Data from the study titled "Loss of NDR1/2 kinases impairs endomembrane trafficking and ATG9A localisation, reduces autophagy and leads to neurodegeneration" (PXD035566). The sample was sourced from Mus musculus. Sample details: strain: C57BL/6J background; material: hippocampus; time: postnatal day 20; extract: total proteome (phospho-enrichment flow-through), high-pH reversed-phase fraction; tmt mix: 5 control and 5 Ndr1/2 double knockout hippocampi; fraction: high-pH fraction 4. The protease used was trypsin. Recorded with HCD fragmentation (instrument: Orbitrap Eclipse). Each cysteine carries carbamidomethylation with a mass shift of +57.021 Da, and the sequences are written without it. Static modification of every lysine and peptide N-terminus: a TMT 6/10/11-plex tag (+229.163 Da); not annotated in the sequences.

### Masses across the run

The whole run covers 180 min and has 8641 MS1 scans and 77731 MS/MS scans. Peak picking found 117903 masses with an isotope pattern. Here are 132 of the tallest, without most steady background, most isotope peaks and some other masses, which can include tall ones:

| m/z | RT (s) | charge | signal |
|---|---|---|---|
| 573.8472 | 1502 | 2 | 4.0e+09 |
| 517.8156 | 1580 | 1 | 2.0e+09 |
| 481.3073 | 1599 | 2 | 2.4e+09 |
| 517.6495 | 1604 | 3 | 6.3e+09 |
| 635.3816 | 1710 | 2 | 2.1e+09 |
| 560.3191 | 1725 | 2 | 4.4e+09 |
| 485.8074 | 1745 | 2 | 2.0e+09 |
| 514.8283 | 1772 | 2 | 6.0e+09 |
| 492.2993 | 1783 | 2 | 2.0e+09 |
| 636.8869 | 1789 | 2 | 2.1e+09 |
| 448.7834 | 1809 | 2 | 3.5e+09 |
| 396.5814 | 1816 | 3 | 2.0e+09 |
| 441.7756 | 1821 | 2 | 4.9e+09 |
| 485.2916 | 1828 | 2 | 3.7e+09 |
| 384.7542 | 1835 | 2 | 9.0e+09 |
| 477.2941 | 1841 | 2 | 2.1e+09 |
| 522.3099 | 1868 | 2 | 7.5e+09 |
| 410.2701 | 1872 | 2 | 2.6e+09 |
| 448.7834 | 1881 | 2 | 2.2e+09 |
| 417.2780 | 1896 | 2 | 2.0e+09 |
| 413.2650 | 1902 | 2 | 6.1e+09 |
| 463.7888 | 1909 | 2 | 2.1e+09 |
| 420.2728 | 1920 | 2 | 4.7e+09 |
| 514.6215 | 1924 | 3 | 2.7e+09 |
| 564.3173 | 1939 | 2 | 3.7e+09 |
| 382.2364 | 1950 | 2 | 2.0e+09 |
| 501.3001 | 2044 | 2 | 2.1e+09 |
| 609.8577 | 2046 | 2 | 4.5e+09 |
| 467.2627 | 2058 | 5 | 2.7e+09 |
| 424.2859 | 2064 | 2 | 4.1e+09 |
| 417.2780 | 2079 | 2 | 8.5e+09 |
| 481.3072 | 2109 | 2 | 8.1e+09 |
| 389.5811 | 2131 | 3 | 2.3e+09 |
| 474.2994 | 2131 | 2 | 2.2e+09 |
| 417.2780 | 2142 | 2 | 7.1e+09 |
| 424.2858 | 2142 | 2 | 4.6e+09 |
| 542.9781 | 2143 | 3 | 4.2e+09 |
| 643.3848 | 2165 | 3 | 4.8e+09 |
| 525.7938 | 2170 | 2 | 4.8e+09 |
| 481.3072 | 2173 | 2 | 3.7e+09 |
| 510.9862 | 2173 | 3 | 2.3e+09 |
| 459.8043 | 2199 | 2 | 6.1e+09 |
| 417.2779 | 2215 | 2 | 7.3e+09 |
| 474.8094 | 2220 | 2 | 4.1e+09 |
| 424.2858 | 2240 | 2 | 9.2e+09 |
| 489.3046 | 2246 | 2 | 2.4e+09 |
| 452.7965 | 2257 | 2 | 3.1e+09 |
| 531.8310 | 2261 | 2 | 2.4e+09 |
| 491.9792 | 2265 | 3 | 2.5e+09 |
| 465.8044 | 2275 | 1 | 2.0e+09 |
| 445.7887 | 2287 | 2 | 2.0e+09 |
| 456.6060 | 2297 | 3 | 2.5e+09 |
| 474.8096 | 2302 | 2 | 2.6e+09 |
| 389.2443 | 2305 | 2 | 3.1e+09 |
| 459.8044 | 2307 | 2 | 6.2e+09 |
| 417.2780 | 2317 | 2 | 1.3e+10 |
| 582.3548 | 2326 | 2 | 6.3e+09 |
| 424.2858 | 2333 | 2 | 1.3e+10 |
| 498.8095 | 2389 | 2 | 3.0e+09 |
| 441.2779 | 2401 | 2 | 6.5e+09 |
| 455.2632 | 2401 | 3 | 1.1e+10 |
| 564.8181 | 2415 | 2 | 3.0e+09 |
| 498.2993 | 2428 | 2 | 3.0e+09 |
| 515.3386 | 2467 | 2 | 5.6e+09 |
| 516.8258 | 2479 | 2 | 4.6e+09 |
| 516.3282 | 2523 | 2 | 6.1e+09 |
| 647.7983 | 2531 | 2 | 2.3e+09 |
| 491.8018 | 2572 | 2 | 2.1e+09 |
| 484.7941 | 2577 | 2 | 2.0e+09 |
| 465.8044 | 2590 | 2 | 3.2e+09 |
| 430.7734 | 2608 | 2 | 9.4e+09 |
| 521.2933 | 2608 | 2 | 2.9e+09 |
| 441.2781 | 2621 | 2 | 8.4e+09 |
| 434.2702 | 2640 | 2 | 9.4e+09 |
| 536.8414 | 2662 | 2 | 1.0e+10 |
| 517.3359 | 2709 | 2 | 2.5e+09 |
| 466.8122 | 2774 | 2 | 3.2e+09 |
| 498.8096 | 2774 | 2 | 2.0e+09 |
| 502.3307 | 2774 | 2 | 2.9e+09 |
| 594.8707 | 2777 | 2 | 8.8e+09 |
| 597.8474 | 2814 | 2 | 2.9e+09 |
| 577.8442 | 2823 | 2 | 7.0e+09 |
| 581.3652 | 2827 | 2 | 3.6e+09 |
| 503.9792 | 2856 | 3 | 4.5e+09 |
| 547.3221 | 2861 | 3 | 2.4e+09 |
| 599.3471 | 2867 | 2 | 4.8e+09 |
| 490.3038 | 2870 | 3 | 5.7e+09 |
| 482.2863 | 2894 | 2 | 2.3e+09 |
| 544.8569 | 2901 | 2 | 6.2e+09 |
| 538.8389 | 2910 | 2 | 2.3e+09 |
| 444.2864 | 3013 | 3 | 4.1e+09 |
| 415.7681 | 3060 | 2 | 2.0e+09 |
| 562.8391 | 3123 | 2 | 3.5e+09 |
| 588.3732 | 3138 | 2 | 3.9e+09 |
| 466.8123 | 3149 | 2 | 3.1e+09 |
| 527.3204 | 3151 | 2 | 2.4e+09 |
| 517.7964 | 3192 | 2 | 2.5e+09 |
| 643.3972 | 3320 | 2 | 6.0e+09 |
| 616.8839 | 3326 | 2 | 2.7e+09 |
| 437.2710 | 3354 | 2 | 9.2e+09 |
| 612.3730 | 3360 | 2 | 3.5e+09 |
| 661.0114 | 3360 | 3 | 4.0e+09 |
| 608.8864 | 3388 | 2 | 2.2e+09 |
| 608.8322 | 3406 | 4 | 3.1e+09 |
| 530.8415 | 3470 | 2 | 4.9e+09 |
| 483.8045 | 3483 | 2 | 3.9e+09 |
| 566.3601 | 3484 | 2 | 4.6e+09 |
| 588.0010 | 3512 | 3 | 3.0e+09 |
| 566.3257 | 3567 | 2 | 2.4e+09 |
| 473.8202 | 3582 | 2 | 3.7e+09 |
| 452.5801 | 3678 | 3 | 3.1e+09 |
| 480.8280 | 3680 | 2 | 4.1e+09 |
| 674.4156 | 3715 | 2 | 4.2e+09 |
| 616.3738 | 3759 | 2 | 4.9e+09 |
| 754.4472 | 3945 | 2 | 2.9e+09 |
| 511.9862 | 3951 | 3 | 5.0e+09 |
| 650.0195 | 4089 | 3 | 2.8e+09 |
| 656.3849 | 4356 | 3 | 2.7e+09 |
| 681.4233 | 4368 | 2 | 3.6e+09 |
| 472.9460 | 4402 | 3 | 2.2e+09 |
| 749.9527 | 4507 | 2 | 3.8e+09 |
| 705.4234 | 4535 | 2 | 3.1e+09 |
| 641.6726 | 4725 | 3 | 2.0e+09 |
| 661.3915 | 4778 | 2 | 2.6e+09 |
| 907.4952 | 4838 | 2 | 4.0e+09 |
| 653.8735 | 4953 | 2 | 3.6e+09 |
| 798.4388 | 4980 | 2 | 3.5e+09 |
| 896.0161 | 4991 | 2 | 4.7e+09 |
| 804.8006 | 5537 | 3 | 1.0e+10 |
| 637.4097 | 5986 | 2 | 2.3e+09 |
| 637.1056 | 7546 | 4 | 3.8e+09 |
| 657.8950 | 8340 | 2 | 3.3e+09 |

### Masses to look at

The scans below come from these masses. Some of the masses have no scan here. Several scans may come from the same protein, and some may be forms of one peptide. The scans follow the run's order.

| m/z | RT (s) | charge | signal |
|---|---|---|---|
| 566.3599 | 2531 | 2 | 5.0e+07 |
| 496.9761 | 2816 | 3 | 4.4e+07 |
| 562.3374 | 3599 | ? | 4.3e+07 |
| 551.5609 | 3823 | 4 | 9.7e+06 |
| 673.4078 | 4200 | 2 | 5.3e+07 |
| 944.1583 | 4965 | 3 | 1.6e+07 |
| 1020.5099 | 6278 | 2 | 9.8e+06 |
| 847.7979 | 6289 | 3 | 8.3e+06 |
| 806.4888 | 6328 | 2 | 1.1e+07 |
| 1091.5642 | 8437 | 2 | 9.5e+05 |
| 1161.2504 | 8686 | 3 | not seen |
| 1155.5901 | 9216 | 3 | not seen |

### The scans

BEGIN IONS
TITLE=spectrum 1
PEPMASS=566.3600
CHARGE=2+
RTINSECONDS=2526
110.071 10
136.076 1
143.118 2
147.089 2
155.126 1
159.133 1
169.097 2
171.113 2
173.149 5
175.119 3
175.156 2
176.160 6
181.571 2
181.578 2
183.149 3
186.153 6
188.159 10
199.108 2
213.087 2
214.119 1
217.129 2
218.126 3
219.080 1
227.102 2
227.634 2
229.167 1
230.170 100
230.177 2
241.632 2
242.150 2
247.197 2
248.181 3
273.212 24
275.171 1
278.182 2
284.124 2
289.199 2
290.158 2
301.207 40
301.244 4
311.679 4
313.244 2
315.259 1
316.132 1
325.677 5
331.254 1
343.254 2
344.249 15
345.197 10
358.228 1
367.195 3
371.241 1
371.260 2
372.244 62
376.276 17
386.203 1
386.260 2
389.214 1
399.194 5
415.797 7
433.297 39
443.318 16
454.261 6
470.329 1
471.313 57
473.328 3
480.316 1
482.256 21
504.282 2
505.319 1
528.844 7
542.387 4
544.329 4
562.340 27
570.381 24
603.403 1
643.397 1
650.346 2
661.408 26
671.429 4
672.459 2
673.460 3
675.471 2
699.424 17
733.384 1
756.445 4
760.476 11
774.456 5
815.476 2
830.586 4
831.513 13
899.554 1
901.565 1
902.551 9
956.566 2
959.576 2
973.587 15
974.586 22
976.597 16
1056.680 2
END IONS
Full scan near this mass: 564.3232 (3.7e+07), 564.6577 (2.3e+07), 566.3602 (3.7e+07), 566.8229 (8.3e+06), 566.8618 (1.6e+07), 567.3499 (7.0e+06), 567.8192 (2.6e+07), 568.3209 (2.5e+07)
Call: AAVVEGK
Certainty: 0.99
Source protein: Calsyntenin-1 (Clstn1, Q9EPL2)
What each peak is: y1 = 376.276 | y2 = 433.297 | y3 = 562.340 | y4 = 661.408 | y5 = 760.476 | y6 = 831.513 | b1 = 301.207 | b2 = 372.244 | b3 = 471.313 | b4 = 570.381 | b5 = 699.424 | b6 = 756.445 | y3-H2O = 544.329 | y4-H2O = 643.397 | a1 = 273.212 | a2 = 344.249 | a3 = 443.318 | a4 = 542.387 | a5 = 671.429 | internal AV-CO = 143.118 | internal AV = 171.113 | tag ion = 230.170

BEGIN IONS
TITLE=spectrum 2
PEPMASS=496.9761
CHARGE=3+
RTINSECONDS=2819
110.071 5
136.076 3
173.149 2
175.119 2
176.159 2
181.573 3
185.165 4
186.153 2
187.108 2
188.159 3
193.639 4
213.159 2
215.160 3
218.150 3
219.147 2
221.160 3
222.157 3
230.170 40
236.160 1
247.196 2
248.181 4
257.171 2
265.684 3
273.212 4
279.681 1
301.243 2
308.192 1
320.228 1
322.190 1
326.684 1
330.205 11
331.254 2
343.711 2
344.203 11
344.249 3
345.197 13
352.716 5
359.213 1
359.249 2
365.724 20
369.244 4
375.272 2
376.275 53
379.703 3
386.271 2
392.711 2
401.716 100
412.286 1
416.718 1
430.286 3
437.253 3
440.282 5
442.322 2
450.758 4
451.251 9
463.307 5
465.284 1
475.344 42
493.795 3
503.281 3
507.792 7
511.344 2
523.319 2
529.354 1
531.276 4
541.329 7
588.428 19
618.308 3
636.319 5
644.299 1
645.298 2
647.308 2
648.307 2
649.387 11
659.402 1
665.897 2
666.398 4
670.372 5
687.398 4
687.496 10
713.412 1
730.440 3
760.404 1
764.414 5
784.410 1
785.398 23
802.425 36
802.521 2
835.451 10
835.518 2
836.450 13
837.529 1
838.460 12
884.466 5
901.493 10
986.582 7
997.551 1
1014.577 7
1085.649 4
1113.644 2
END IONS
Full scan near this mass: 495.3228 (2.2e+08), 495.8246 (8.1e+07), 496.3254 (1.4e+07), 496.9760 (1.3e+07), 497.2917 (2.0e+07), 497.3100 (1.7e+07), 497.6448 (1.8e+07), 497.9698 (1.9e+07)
Call: RATEDVLVK
Certainty: 0.99
Source protein: Calsyntenin-1 (Clstn1, Q9EPL2)
What each peak is: y1 = 376.275 | y2 = 475.344 | y3 = 588.428 | y4 = 687.496 | y4++ = 344.249 | y5 = 802.521 | b1 = 386.271 | b1++ = 193.639 | b3++ = 279.681 | b4 = 687.398 | b4++ = 344.203 | b5 = 802.425 | b5++ = 401.716 | b6 = 901.493 | b6++ = 451.251 | b7 = 1014.577 | b7++ = 507.792 | b8 = 1113.644 | y1-NH3 = 359.249 | y8-H2O = 1085.649 | b2-NH3 = 440.282 | b3-NH3 = 541.329 | b4-NH3 = 670.372 | b5-H2O = 784.410 | b5-NH3 = 785.398 | b5-H2O++ = 392.711 | b6-NH3 = 884.466 | b7-NH3 = 997.551 | a4 = 659.402 | a7 = 986.582 | internal VL-CO = 185.165 | internal VL = 213.159 | tag ion = 230.170

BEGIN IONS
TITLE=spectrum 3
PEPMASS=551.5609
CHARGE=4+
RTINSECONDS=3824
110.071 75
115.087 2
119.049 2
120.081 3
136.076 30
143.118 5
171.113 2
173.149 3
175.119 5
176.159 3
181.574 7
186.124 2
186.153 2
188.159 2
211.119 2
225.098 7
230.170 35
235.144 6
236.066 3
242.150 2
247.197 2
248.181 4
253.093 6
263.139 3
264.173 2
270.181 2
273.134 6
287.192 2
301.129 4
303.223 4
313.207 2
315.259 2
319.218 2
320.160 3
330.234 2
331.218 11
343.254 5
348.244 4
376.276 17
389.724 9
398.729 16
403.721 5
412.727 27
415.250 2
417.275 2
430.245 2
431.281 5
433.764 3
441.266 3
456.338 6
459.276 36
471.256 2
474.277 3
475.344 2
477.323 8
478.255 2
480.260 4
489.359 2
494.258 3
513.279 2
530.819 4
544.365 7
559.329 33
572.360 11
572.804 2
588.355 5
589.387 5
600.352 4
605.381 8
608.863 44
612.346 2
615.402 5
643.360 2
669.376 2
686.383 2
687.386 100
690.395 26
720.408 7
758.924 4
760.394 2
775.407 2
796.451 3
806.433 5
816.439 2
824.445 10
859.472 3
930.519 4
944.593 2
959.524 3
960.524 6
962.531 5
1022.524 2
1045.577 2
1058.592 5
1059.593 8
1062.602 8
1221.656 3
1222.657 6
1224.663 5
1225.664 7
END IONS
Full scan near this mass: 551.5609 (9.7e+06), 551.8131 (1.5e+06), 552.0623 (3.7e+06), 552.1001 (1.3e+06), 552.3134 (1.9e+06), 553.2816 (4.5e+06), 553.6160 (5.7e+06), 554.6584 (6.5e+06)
Call: TQIDHYVGIARDQTK
Certainty: 0.99
Source protein: Reticulon-3 (Rtn3, Q9ES97)
What each peak is: y1 = 376.276 | y2 = 477.323 | y3 = 605.381 | y4 = 720.408 | y6++ = 474.277 | y7++ = 530.819 | y8++ = 559.329 | y9++ = 608.863 | y10++ = 690.395 | y11++ = 758.924 | y12++ = 816.439 | b1 = 331.218 | b2 = 459.276 | b3 = 572.360 | b4 = 687.386 | b5 = 824.445 | b5++ = 412.727 | b6++ = 494.258 | y3-NH3 = 588.355 | y5-NH3++ = 430.245 | y6-NH3 = 930.519 | y9-NH3++ = 600.352 | b2-H2O = 441.266 | b4-H2O = 669.376 | b5-H2O = 806.433 | b5-H2O++ = 403.721 | a1 = 303.223 | a2 = 431.281 | a3 = 544.365 | a5 = 796.451 | internal GI-CO = 143.118 | internal GI = 171.113 | internal DH-CO = 225.098 | internal YV-CO = 235.144 | internal QI = 242.150 | internal DH = 253.093 | internal YV = 263.139 | internal VGI = 270.181 | internal HY-CO = 273.134 | internal HY = 301.129 | internal YVG = 320.160 | imm(H) = 110.071 | imm(Y) = 136.076 | tag ion = 230.170

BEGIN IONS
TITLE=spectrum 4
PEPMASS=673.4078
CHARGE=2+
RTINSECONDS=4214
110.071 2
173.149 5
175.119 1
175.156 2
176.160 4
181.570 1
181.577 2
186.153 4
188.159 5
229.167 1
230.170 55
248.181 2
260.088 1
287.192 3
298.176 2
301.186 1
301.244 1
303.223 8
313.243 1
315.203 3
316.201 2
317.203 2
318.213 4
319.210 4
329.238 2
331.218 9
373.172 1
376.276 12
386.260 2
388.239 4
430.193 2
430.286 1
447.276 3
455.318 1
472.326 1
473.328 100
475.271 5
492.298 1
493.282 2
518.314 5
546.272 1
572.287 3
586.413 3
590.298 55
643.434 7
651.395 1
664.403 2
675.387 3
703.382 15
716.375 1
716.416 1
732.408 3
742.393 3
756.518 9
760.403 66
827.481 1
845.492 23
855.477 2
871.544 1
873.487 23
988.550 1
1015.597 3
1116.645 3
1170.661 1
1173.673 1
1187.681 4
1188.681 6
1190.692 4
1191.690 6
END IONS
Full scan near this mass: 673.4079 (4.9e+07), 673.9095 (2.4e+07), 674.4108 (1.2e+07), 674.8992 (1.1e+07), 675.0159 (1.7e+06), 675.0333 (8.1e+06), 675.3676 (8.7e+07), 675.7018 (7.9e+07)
Call: TGSDLGIPK
Certainty: 0.99
Source protein: Reticulon-3 (Rtn3, Q9ES97)
What each peak is: y1 = 376.276 | y2 = 473.328 | y3 = 586.413 | y4 = 643.434 | y5 = 756.518 | y6 = 871.544 | y8 = 1015.597 | b1 = 331.218 | b2 = 388.239 | b3 = 475.271 | b4 = 590.298 | b5 = 703.382 | b6 = 760.403 | b7 = 873.487 | y2-H2O = 455.318 | b4-H2O = 572.287 | b6-H2O = 742.393 | b7-H2O = 855.477 | a1 = 303.223 | a3 = 447.276 | a5 = 675.387 | a6 = 732.408 | a7 = 845.492 | p-H2O++ = 664.403 | internal GSD = 260.088 | internal GSDL = 373.172 | tag ion = 230.170

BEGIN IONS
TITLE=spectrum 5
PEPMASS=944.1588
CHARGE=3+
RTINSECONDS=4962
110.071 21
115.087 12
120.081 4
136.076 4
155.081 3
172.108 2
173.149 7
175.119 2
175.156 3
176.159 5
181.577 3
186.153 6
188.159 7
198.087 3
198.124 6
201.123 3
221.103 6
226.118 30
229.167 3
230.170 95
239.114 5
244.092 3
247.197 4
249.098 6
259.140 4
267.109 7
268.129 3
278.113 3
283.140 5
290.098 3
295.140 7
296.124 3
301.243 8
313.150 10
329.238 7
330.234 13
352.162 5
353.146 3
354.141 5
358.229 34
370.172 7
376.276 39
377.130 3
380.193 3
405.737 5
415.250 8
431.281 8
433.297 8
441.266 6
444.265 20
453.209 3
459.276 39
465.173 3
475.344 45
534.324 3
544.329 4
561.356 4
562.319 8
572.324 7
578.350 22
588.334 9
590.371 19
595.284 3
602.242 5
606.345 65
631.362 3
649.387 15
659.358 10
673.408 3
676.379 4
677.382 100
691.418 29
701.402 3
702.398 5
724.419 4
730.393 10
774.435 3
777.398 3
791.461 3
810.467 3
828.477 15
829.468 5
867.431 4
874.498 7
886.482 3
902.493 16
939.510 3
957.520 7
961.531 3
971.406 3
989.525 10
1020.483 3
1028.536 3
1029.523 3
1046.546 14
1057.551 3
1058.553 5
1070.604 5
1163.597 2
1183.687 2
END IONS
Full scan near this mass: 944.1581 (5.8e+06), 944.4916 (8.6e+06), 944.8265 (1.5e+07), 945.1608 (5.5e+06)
Call: QTFAPQSGPQSSSDILEHTDVK
Certainty: 0.99
Source protein: Reticulon-3 (Rtn3, Q9ES97)
What each peak is: y1 = 376.276 | y2 = 475.344 | y3 = 590.371 | y4 = 691.418 | y5 = 828.477 | y6 = 957.520 | y7 = 1070.604 | y8 = 1183.687 | b1 = 358.229 | b2 = 459.276 | b3 = 606.345 | b4 = 677.382 | b5 = 774.435 | b6 = 902.493 | b7 = 989.525 | b8 = 1046.546 | y4-H2O = 673.408 | y5-H2O = 810.467 | y5-H2O++ = 405.737 | y6-H2O = 939.510 | b2-H2O = 441.266 | b3-H2O = 588.334 | b8-H2O = 1028.536 | b8-NH3 = 1029.523 | a1 = 330.234 | a2 = 431.281 | a3 = 578.350 | a4 = 649.387 | a6 = 874.498 | a7 = 961.531 | internal GP = 155.081 | internal PQ-CO = 198.124 | internal HT-H2O = 221.103 | internal PQ = 226.118 | internal HT = 239.114 | internal EH-H2O = 249.098 | internal EH = 267.109 | internal GPQ = 283.140 | internal SSD = 290.098 | internal PQS-H2O = 295.140 | internal PQS = 313.150 | internal HTD = 354.141 | internal PQSG = 370.172 | internal SSSD = 377.130 | internal LEH = 380.193 | internal HTDV = 453.209 | internal PQSGPQ = 595.284 | internal PQSSSD = 602.242 | imm(H) = 110.071 | imm(F) = 120.081 | tag ion = 230.170
Probable co-eluting peptide: VDQSAVGFEYQGK/2 at m/z 943.51, with y2 = 433.297 | b2 = 444.265 | y3 = 561.356 | b3 = 572.324 | b4 = 659.358 | y4 = 724.419 | b5 = 730.393 | b7 = 886.482 | y7 = 1057.551

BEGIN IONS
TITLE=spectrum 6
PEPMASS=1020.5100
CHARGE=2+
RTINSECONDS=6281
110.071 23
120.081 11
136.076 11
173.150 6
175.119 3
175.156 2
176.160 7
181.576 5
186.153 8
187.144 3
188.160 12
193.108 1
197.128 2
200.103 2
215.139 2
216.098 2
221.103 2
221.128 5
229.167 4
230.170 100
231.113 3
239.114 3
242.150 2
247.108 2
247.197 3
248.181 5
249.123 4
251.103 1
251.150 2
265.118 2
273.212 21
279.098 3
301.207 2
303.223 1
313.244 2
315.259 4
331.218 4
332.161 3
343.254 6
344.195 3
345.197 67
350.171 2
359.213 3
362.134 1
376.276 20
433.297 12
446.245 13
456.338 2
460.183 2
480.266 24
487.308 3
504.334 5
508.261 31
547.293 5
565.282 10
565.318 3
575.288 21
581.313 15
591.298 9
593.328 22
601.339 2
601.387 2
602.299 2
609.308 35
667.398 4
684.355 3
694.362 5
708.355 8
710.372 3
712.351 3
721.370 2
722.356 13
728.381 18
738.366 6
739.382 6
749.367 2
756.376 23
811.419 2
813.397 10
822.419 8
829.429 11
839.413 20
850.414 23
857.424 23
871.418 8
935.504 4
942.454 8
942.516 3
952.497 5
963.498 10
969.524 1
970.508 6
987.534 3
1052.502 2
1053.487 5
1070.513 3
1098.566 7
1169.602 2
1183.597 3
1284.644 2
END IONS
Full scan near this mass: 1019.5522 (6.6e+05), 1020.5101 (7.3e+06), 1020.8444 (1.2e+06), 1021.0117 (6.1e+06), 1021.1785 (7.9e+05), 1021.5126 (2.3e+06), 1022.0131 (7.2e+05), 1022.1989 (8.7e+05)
Call: DYTFTIQAYDCGK
Certainty: 0.99
Source protein: Calsyntenin-1 (Clstn1, Q9EPL2)
What each peak is: y1 = 376.276 | y2 = 433.297 | y3 = 593.328 | y4 = 708.355 | y5 = 871.418 | y6 = 942.454 | y7 = 1070.513 | y8 = 1183.597 | y9 = 1284.644 | b1 = 345.197 | b2 = 508.261 | b3 = 609.308 | b4 = 756.376 | b5 = 857.424 | b6 = 970.508 | b7 = 1098.566 | b8 = 1169.602 | y7-H2O = 1052.502 | y7-NH3 = 1053.487 | b3-H2O = 591.298 | b4-H2O = 738.366 | b5-H2O = 839.413 | b6-H2O = 952.497 | a2 = 480.266 | a3 = 581.313 | a4 = 728.381 | a5 = 829.429 | a6 = 942.516 | internal TI-CO = 187.144 | internal TI-H2O = 197.128 | internal QA = 200.103 | internal TI = 215.139 | internal TF-CO = 221.128 | internal TF-H2O = 231.113 | internal IQ = 242.150 | internal YT-H2O = 247.108 | internal TF = 249.123 | internal YD-CO = 251.103 | internal YT = 265.118 | internal YD = 279.098 | internal TFT-H2O = 332.161 | internal TFT = 350.171 | imm(F) = 120.081 | imm(Y) = 136.076 | tag ion = 230.170

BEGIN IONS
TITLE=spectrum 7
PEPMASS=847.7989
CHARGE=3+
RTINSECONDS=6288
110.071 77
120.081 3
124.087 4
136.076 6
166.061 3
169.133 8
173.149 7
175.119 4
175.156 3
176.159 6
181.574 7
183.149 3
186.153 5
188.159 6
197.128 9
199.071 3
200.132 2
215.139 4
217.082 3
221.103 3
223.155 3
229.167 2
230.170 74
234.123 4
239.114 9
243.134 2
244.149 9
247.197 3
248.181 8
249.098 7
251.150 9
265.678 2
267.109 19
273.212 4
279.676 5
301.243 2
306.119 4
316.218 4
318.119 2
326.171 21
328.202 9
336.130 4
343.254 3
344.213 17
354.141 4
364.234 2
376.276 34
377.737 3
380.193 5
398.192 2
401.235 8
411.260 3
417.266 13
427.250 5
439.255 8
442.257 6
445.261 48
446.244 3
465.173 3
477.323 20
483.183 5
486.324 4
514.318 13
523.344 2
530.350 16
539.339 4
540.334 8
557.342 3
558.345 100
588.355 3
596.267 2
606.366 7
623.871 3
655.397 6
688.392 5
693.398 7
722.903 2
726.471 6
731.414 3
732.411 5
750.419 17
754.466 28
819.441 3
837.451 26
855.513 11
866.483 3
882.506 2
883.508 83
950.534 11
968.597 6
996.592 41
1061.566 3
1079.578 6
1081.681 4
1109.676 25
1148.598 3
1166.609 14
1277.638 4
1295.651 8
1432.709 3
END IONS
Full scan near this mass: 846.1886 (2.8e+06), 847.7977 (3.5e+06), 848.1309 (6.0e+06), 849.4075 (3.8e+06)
Call: NTLPVELLHESELSGSETK
Certainty: 0.99
Source protein: Reticulon-3 (Rtn3, Q9ES97)
What each peak is: y1 = 376.276 | y2 = 477.323 | y3 = 606.366 | y4 = 693.398 | y5 = 750.419 | y6 = 837.451 | y7 = 950.534 | y8 = 1079.578 | y9 = 1166.609 | y10 = 1295.651 | y11 = 1432.709 | b1 = 344.213 | b2 = 445.261 | b3 = 558.345 | b4 = 655.397 | b5 = 754.466 | b6 = 883.508 | b7 = 996.592 | b8 = 1109.676 | b9++ = 623.871 | b10++ = 688.392 | y3-H2O = 588.355 | y5-H2O = 732.411 | y6-H2O = 819.441 | y8-H2O = 1061.566 | y9-H2O = 1148.598 | y10-H2O = 1277.638 | b2-H2O = 427.250 | b3-H2O = 540.334 | b6-NH3 = 866.483 | b11-H2O++ = 722.903 | a1 = 316.218 | a2 = 417.266 | a3 = 530.350 | a5 = 726.471 | a6 = 855.513 | a7 = 968.597 | a8 = 1081.681 | internal PV-CO = 169.133 | internal PV = 197.128 | internal ES-H2O = 199.071 | internal TL = 215.139 | internal ES = 217.082 | internal LH-CO = 223.155 | internal HE-CO = 239.114 | internal EL = 243.134 | internal HE-H2O = 249.098 | internal LH = 251.150 | internal HE = 267.109 | internal PVE = 326.171 | internal HES-H2O = 336.130 | internal HES = 354.141 | internal LLH = 364.234 | internal LHE = 380.193 | internal TLPV = 411.260 | internal LPVE = 439.255 | internal HESE = 483.183 | imm(H) = 110.071 | tag ion = 230.170

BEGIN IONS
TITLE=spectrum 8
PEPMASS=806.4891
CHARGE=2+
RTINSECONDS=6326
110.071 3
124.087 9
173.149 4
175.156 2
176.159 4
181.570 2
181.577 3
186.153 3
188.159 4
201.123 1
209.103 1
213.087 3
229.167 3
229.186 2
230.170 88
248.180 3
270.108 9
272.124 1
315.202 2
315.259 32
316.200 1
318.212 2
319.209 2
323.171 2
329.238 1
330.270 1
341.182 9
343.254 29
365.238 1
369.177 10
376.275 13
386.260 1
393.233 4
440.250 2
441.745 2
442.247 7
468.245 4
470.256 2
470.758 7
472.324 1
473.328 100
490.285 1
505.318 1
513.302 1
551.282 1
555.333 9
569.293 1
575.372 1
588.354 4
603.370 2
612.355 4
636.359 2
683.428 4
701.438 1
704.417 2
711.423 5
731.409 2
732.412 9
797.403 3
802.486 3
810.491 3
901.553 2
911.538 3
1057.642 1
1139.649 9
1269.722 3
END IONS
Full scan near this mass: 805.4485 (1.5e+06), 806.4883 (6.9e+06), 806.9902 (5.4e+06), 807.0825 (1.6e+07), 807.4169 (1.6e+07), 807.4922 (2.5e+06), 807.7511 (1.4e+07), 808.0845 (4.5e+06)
Call: IPDGVVTLDPK
Certainty: 0.99
Source protein: Calsyntenin-1 (Clstn1, Q9EPL2)
What each peak is: y1 = 376.275 | y2 = 473.328 | y3 = 588.354 | y4 = 701.438 | y5 = 802.486 | y6 = 901.553 | y8 = 1057.642 | y10 = 1269.722 | b1 = 343.254 | b3 = 555.333 | b4 = 612.355 | b5 = 711.423 | b6 = 810.491 | b7 = 911.538 | b9 = 1139.649 | y4-H2O = 683.428 | y5-NH3++ = 393.233 | a1 = 315.259 | internal VT = 201.123 | internal PD = 213.087 | internal PDG = 270.108 | internal DGV = 272.124 | internal PDGV = 369.177 | internal PDGVV = 468.245 | internal PDGVVT = 569.293 | tag ion = 230.170

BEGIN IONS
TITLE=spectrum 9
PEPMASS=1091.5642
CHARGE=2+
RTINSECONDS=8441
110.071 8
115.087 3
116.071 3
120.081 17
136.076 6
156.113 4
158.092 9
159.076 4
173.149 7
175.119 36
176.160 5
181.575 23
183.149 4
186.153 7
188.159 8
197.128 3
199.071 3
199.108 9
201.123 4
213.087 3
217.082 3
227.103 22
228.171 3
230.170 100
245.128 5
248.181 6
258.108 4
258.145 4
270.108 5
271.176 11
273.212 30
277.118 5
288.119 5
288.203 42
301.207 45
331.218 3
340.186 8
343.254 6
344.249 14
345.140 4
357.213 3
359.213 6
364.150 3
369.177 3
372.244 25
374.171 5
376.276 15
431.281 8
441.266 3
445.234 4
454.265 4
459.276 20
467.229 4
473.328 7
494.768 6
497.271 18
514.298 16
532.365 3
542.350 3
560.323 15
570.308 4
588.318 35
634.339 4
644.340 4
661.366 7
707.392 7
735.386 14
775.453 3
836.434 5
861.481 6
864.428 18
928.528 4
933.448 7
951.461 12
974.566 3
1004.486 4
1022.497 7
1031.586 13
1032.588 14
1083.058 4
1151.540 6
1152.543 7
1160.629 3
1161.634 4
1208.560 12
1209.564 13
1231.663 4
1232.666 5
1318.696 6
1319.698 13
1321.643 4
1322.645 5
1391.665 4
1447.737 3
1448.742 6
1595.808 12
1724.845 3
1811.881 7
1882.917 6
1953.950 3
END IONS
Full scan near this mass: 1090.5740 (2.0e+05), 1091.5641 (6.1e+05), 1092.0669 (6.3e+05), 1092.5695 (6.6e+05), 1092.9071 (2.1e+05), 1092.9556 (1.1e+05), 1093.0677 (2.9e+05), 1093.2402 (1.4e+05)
Call: AASEFESAEGISLFPELR
Certainty: 0.99
Source protein: Calsyntenin-1 (Clstn1, Q9EPL2)
What each peak is: y1 = 175.119 | y2 = 288.203 | y4 = 514.298 | y5 = 661.366 | y7 = 861.481 | y8 = 974.566 | y9 = 1031.586 | y10 = 1160.629 | y11 = 1231.663 | y12 = 1318.696 | y13 = 1447.737 | b1 = 301.207 | b2 = 372.244 | b3 = 459.276 | b4 = 588.318 | b5 = 735.386 | b6 = 864.428 | b7 = 951.461 | b8 = 1022.497 | b9 = 1151.540 | b10 = 1208.560 | b11 = 1321.643 | y1-NH3 = 158.092 | y2-NH3 = 271.176 | y4-NH3 = 497.271 | y5-NH3 = 644.340 | b3-H2O = 441.266 | b4-H2O = 570.308 | b7-H2O = 933.448 | b8-H2O = 1004.486 | a1 = 273.212 | a2 = 344.249 | a3 = 431.281 | a4 = 560.323 | a5 = 707.392 | a6 = 836.434 | p-NH3++ = 1083.058 | internal AS = 159.076 | internal SE-H2O = 199.071 | internal PE-CO = 199.108 | internal IS = 201.123 | internal SE = 217.082 | internal PE = 227.103 | internal FP = 245.128 | internal AEG = 258.108 | internal GIS = 258.145 | internal ASE-H2O = 270.108 | internal EF = 277.118 | internal ASE = 288.119 | internal PEL = 340.186 | internal SAEG = 345.140 | internal SEF = 364.150 | internal FPE = 374.171 | imm(F) = 120.081 | tag ion = 230.170 | y9 iso1 = 1032.588 | b9 iso1 = 1152.543 | y10 iso1 = 1161.634 | b10 iso1 = 1209.564 | y11 iso1 = 1232.666 | b11 iso1 = 1322.645

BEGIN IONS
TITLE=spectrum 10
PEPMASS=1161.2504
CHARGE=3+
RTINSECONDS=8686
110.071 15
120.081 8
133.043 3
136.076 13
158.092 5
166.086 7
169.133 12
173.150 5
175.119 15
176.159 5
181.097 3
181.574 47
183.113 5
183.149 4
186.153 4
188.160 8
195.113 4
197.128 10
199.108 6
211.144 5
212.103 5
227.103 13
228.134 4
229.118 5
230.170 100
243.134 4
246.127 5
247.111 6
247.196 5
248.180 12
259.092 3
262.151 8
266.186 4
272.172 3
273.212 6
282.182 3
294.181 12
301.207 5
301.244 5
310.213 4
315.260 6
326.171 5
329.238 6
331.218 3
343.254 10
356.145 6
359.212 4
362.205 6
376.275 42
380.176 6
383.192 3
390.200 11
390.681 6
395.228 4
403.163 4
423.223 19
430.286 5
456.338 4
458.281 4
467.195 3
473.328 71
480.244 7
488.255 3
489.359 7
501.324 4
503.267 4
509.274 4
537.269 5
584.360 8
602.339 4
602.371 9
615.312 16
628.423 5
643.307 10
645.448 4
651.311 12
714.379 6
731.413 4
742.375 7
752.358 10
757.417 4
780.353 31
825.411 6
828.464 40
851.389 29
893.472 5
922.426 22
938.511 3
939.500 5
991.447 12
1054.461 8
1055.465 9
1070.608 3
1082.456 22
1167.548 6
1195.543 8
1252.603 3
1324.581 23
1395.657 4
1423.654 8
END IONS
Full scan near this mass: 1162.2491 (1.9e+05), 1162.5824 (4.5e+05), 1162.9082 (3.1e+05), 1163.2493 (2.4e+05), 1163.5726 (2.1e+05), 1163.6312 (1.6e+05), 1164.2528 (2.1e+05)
Call: CFNEAACIEVPPVEGYVM[+15.9949]VLQPEEPK selected as M+2
Certainty: 0.95
Source protein: Calsyntenin-1 (Clstn1, Q9EPL2)
What each peak is: y1 = 376.275 | y2 = 473.328 | y3 = 602.371 | y4 = 731.413 | y5 = 828.464 | b1 = 390.200 | b2 = 537.269 | b3 = 651.311 | b4 = 780.353 | b5 = 851.389 | b6 = 922.426 | b7 = 1082.456 | b8 = 1195.543 | b9 = 1324.581 | b10 = 1423.654 | y3-H2O = 584.360 | y4-NH3 = 714.379 | y6-H2O = 938.511 | y6-NH3 = 939.500 | a1 = 362.205 | a2 = 509.274 | a4 = 752.358 | a7 = 1054.461 | a8 = 1167.548 | a10 = 1395.657 | internal VPP = 294.181 | internal EVP = 326.171 | internal PEE = 356.145 | internal PVEG = 383.192 | internal CIE = 403.163 | internal EVPP = 423.223 | internal GYVM[+15.9949] = 467.195 | internal PPVEG = 480.244 | internal M[+15.9949]VLQ = 488.255 | internal PPVEGY = 643.307 | imm(F) = 120.081 | imm(C(cam)) = 133.043 | imm(Y) = 136.076 | tag ion = 230.170 | a7 iso1 = 1055.465

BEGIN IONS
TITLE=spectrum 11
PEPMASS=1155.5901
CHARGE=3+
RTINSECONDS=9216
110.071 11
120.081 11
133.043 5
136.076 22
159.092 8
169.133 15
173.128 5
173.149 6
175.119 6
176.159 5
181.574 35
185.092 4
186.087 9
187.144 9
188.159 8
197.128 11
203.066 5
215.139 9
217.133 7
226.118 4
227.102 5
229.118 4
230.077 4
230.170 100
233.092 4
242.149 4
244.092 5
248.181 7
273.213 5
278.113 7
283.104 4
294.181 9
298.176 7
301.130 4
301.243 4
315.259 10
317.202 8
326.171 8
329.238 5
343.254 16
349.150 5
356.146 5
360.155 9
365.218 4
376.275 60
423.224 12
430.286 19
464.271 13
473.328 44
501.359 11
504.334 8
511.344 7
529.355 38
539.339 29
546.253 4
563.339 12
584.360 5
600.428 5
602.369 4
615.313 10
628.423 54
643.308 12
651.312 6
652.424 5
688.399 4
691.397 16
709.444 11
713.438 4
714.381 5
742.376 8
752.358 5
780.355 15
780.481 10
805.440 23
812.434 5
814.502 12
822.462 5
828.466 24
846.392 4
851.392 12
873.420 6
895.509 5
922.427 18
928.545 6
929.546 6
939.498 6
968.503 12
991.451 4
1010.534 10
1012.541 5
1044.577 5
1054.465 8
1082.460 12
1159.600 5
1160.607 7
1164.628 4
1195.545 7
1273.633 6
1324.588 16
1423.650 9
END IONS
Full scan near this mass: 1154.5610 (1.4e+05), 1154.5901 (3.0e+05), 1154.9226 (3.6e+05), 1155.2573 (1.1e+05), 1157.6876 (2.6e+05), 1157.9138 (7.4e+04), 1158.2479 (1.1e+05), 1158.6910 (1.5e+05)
Call: CFNEAACIEVPPVEGYVMVLQPEEPK selected as M+1
Certainty: 0.90
Source protein: Calsyntenin-1 (Clstn1, Q9EPL2)
What each peak is: y1 = 376.275 | y2 = 473.328 | y3 = 602.369 | y5 = 828.466 | b3 = 651.312 | b4 = 780.355 | b5 = 851.392 | b6 = 922.427 | b7 = 1082.460 | b8 = 1195.545 | b9 = 1324.588 | b10 = 1423.650 | y3-H2O = 584.360 | y4-NH3 = 714.381 | y6-NH3 = 939.498 | y16-NH3++ = 1012.541 | a4 = 752.358 | a7 = 1054.465 | internal VPP = 294.181 | internal EVP = 326.171 | internal PEE = 356.146 | internal EVPP = 423.224 | internal PVEGY = 546.253 | internal PPVEGY = 643.308 | imm(F) = 120.081 | imm(C(cam)) = 133.043 | imm(Y) = 136.076 | tag ion = 230.170

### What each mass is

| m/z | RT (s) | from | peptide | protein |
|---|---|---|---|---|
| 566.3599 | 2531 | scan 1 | AAVVEGK | Clstn1 |
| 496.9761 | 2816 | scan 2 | RATEDVLVK | Clstn1 |
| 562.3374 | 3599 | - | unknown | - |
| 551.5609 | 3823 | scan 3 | TQIDHYVGIARDQTK | Rtn3 |
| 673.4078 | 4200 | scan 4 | TGSDLGIPK | Rtn3 |
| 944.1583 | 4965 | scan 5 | QTFAPQSGPQSSSDILEHTDVK | Rtn3 |
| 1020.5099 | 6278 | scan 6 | DYTFTIQAYDCGK | Clstn1 |
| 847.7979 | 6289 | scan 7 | NTLPVELLHESELSGSETK | Rtn3 |
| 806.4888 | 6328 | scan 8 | IPDGVVTLDPK | Clstn1 |
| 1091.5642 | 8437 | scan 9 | AASEFESAEGISLFPELR | Clstn1 |
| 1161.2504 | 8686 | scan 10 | CFNEAACIEVPPVEGYVM[+15.9949]VLQPEEPK selected as M+2 | Clstn1 |
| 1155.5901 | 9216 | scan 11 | CFNEAACIEVPPVEGYVMVLQPEEPK selected as M+1 | Clstn1 |

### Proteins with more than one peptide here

- Scans 1, 2, 6, 8, 9, 10 and 11: 6 peptides of Calsyntenin-1 (Clstn1, Q9EPL2). These scans cover residues 123-135, 171-177, 246-254, 373-383, 629-654 and 666-683 of its 979 residues.
- Scans 3, 4, 5 and 7: 4 peptides of Reticulon-3 (Rtn3, Q9ES97). These scans cover residues 634-652, 710-740 and 931-945 of its 964 residues.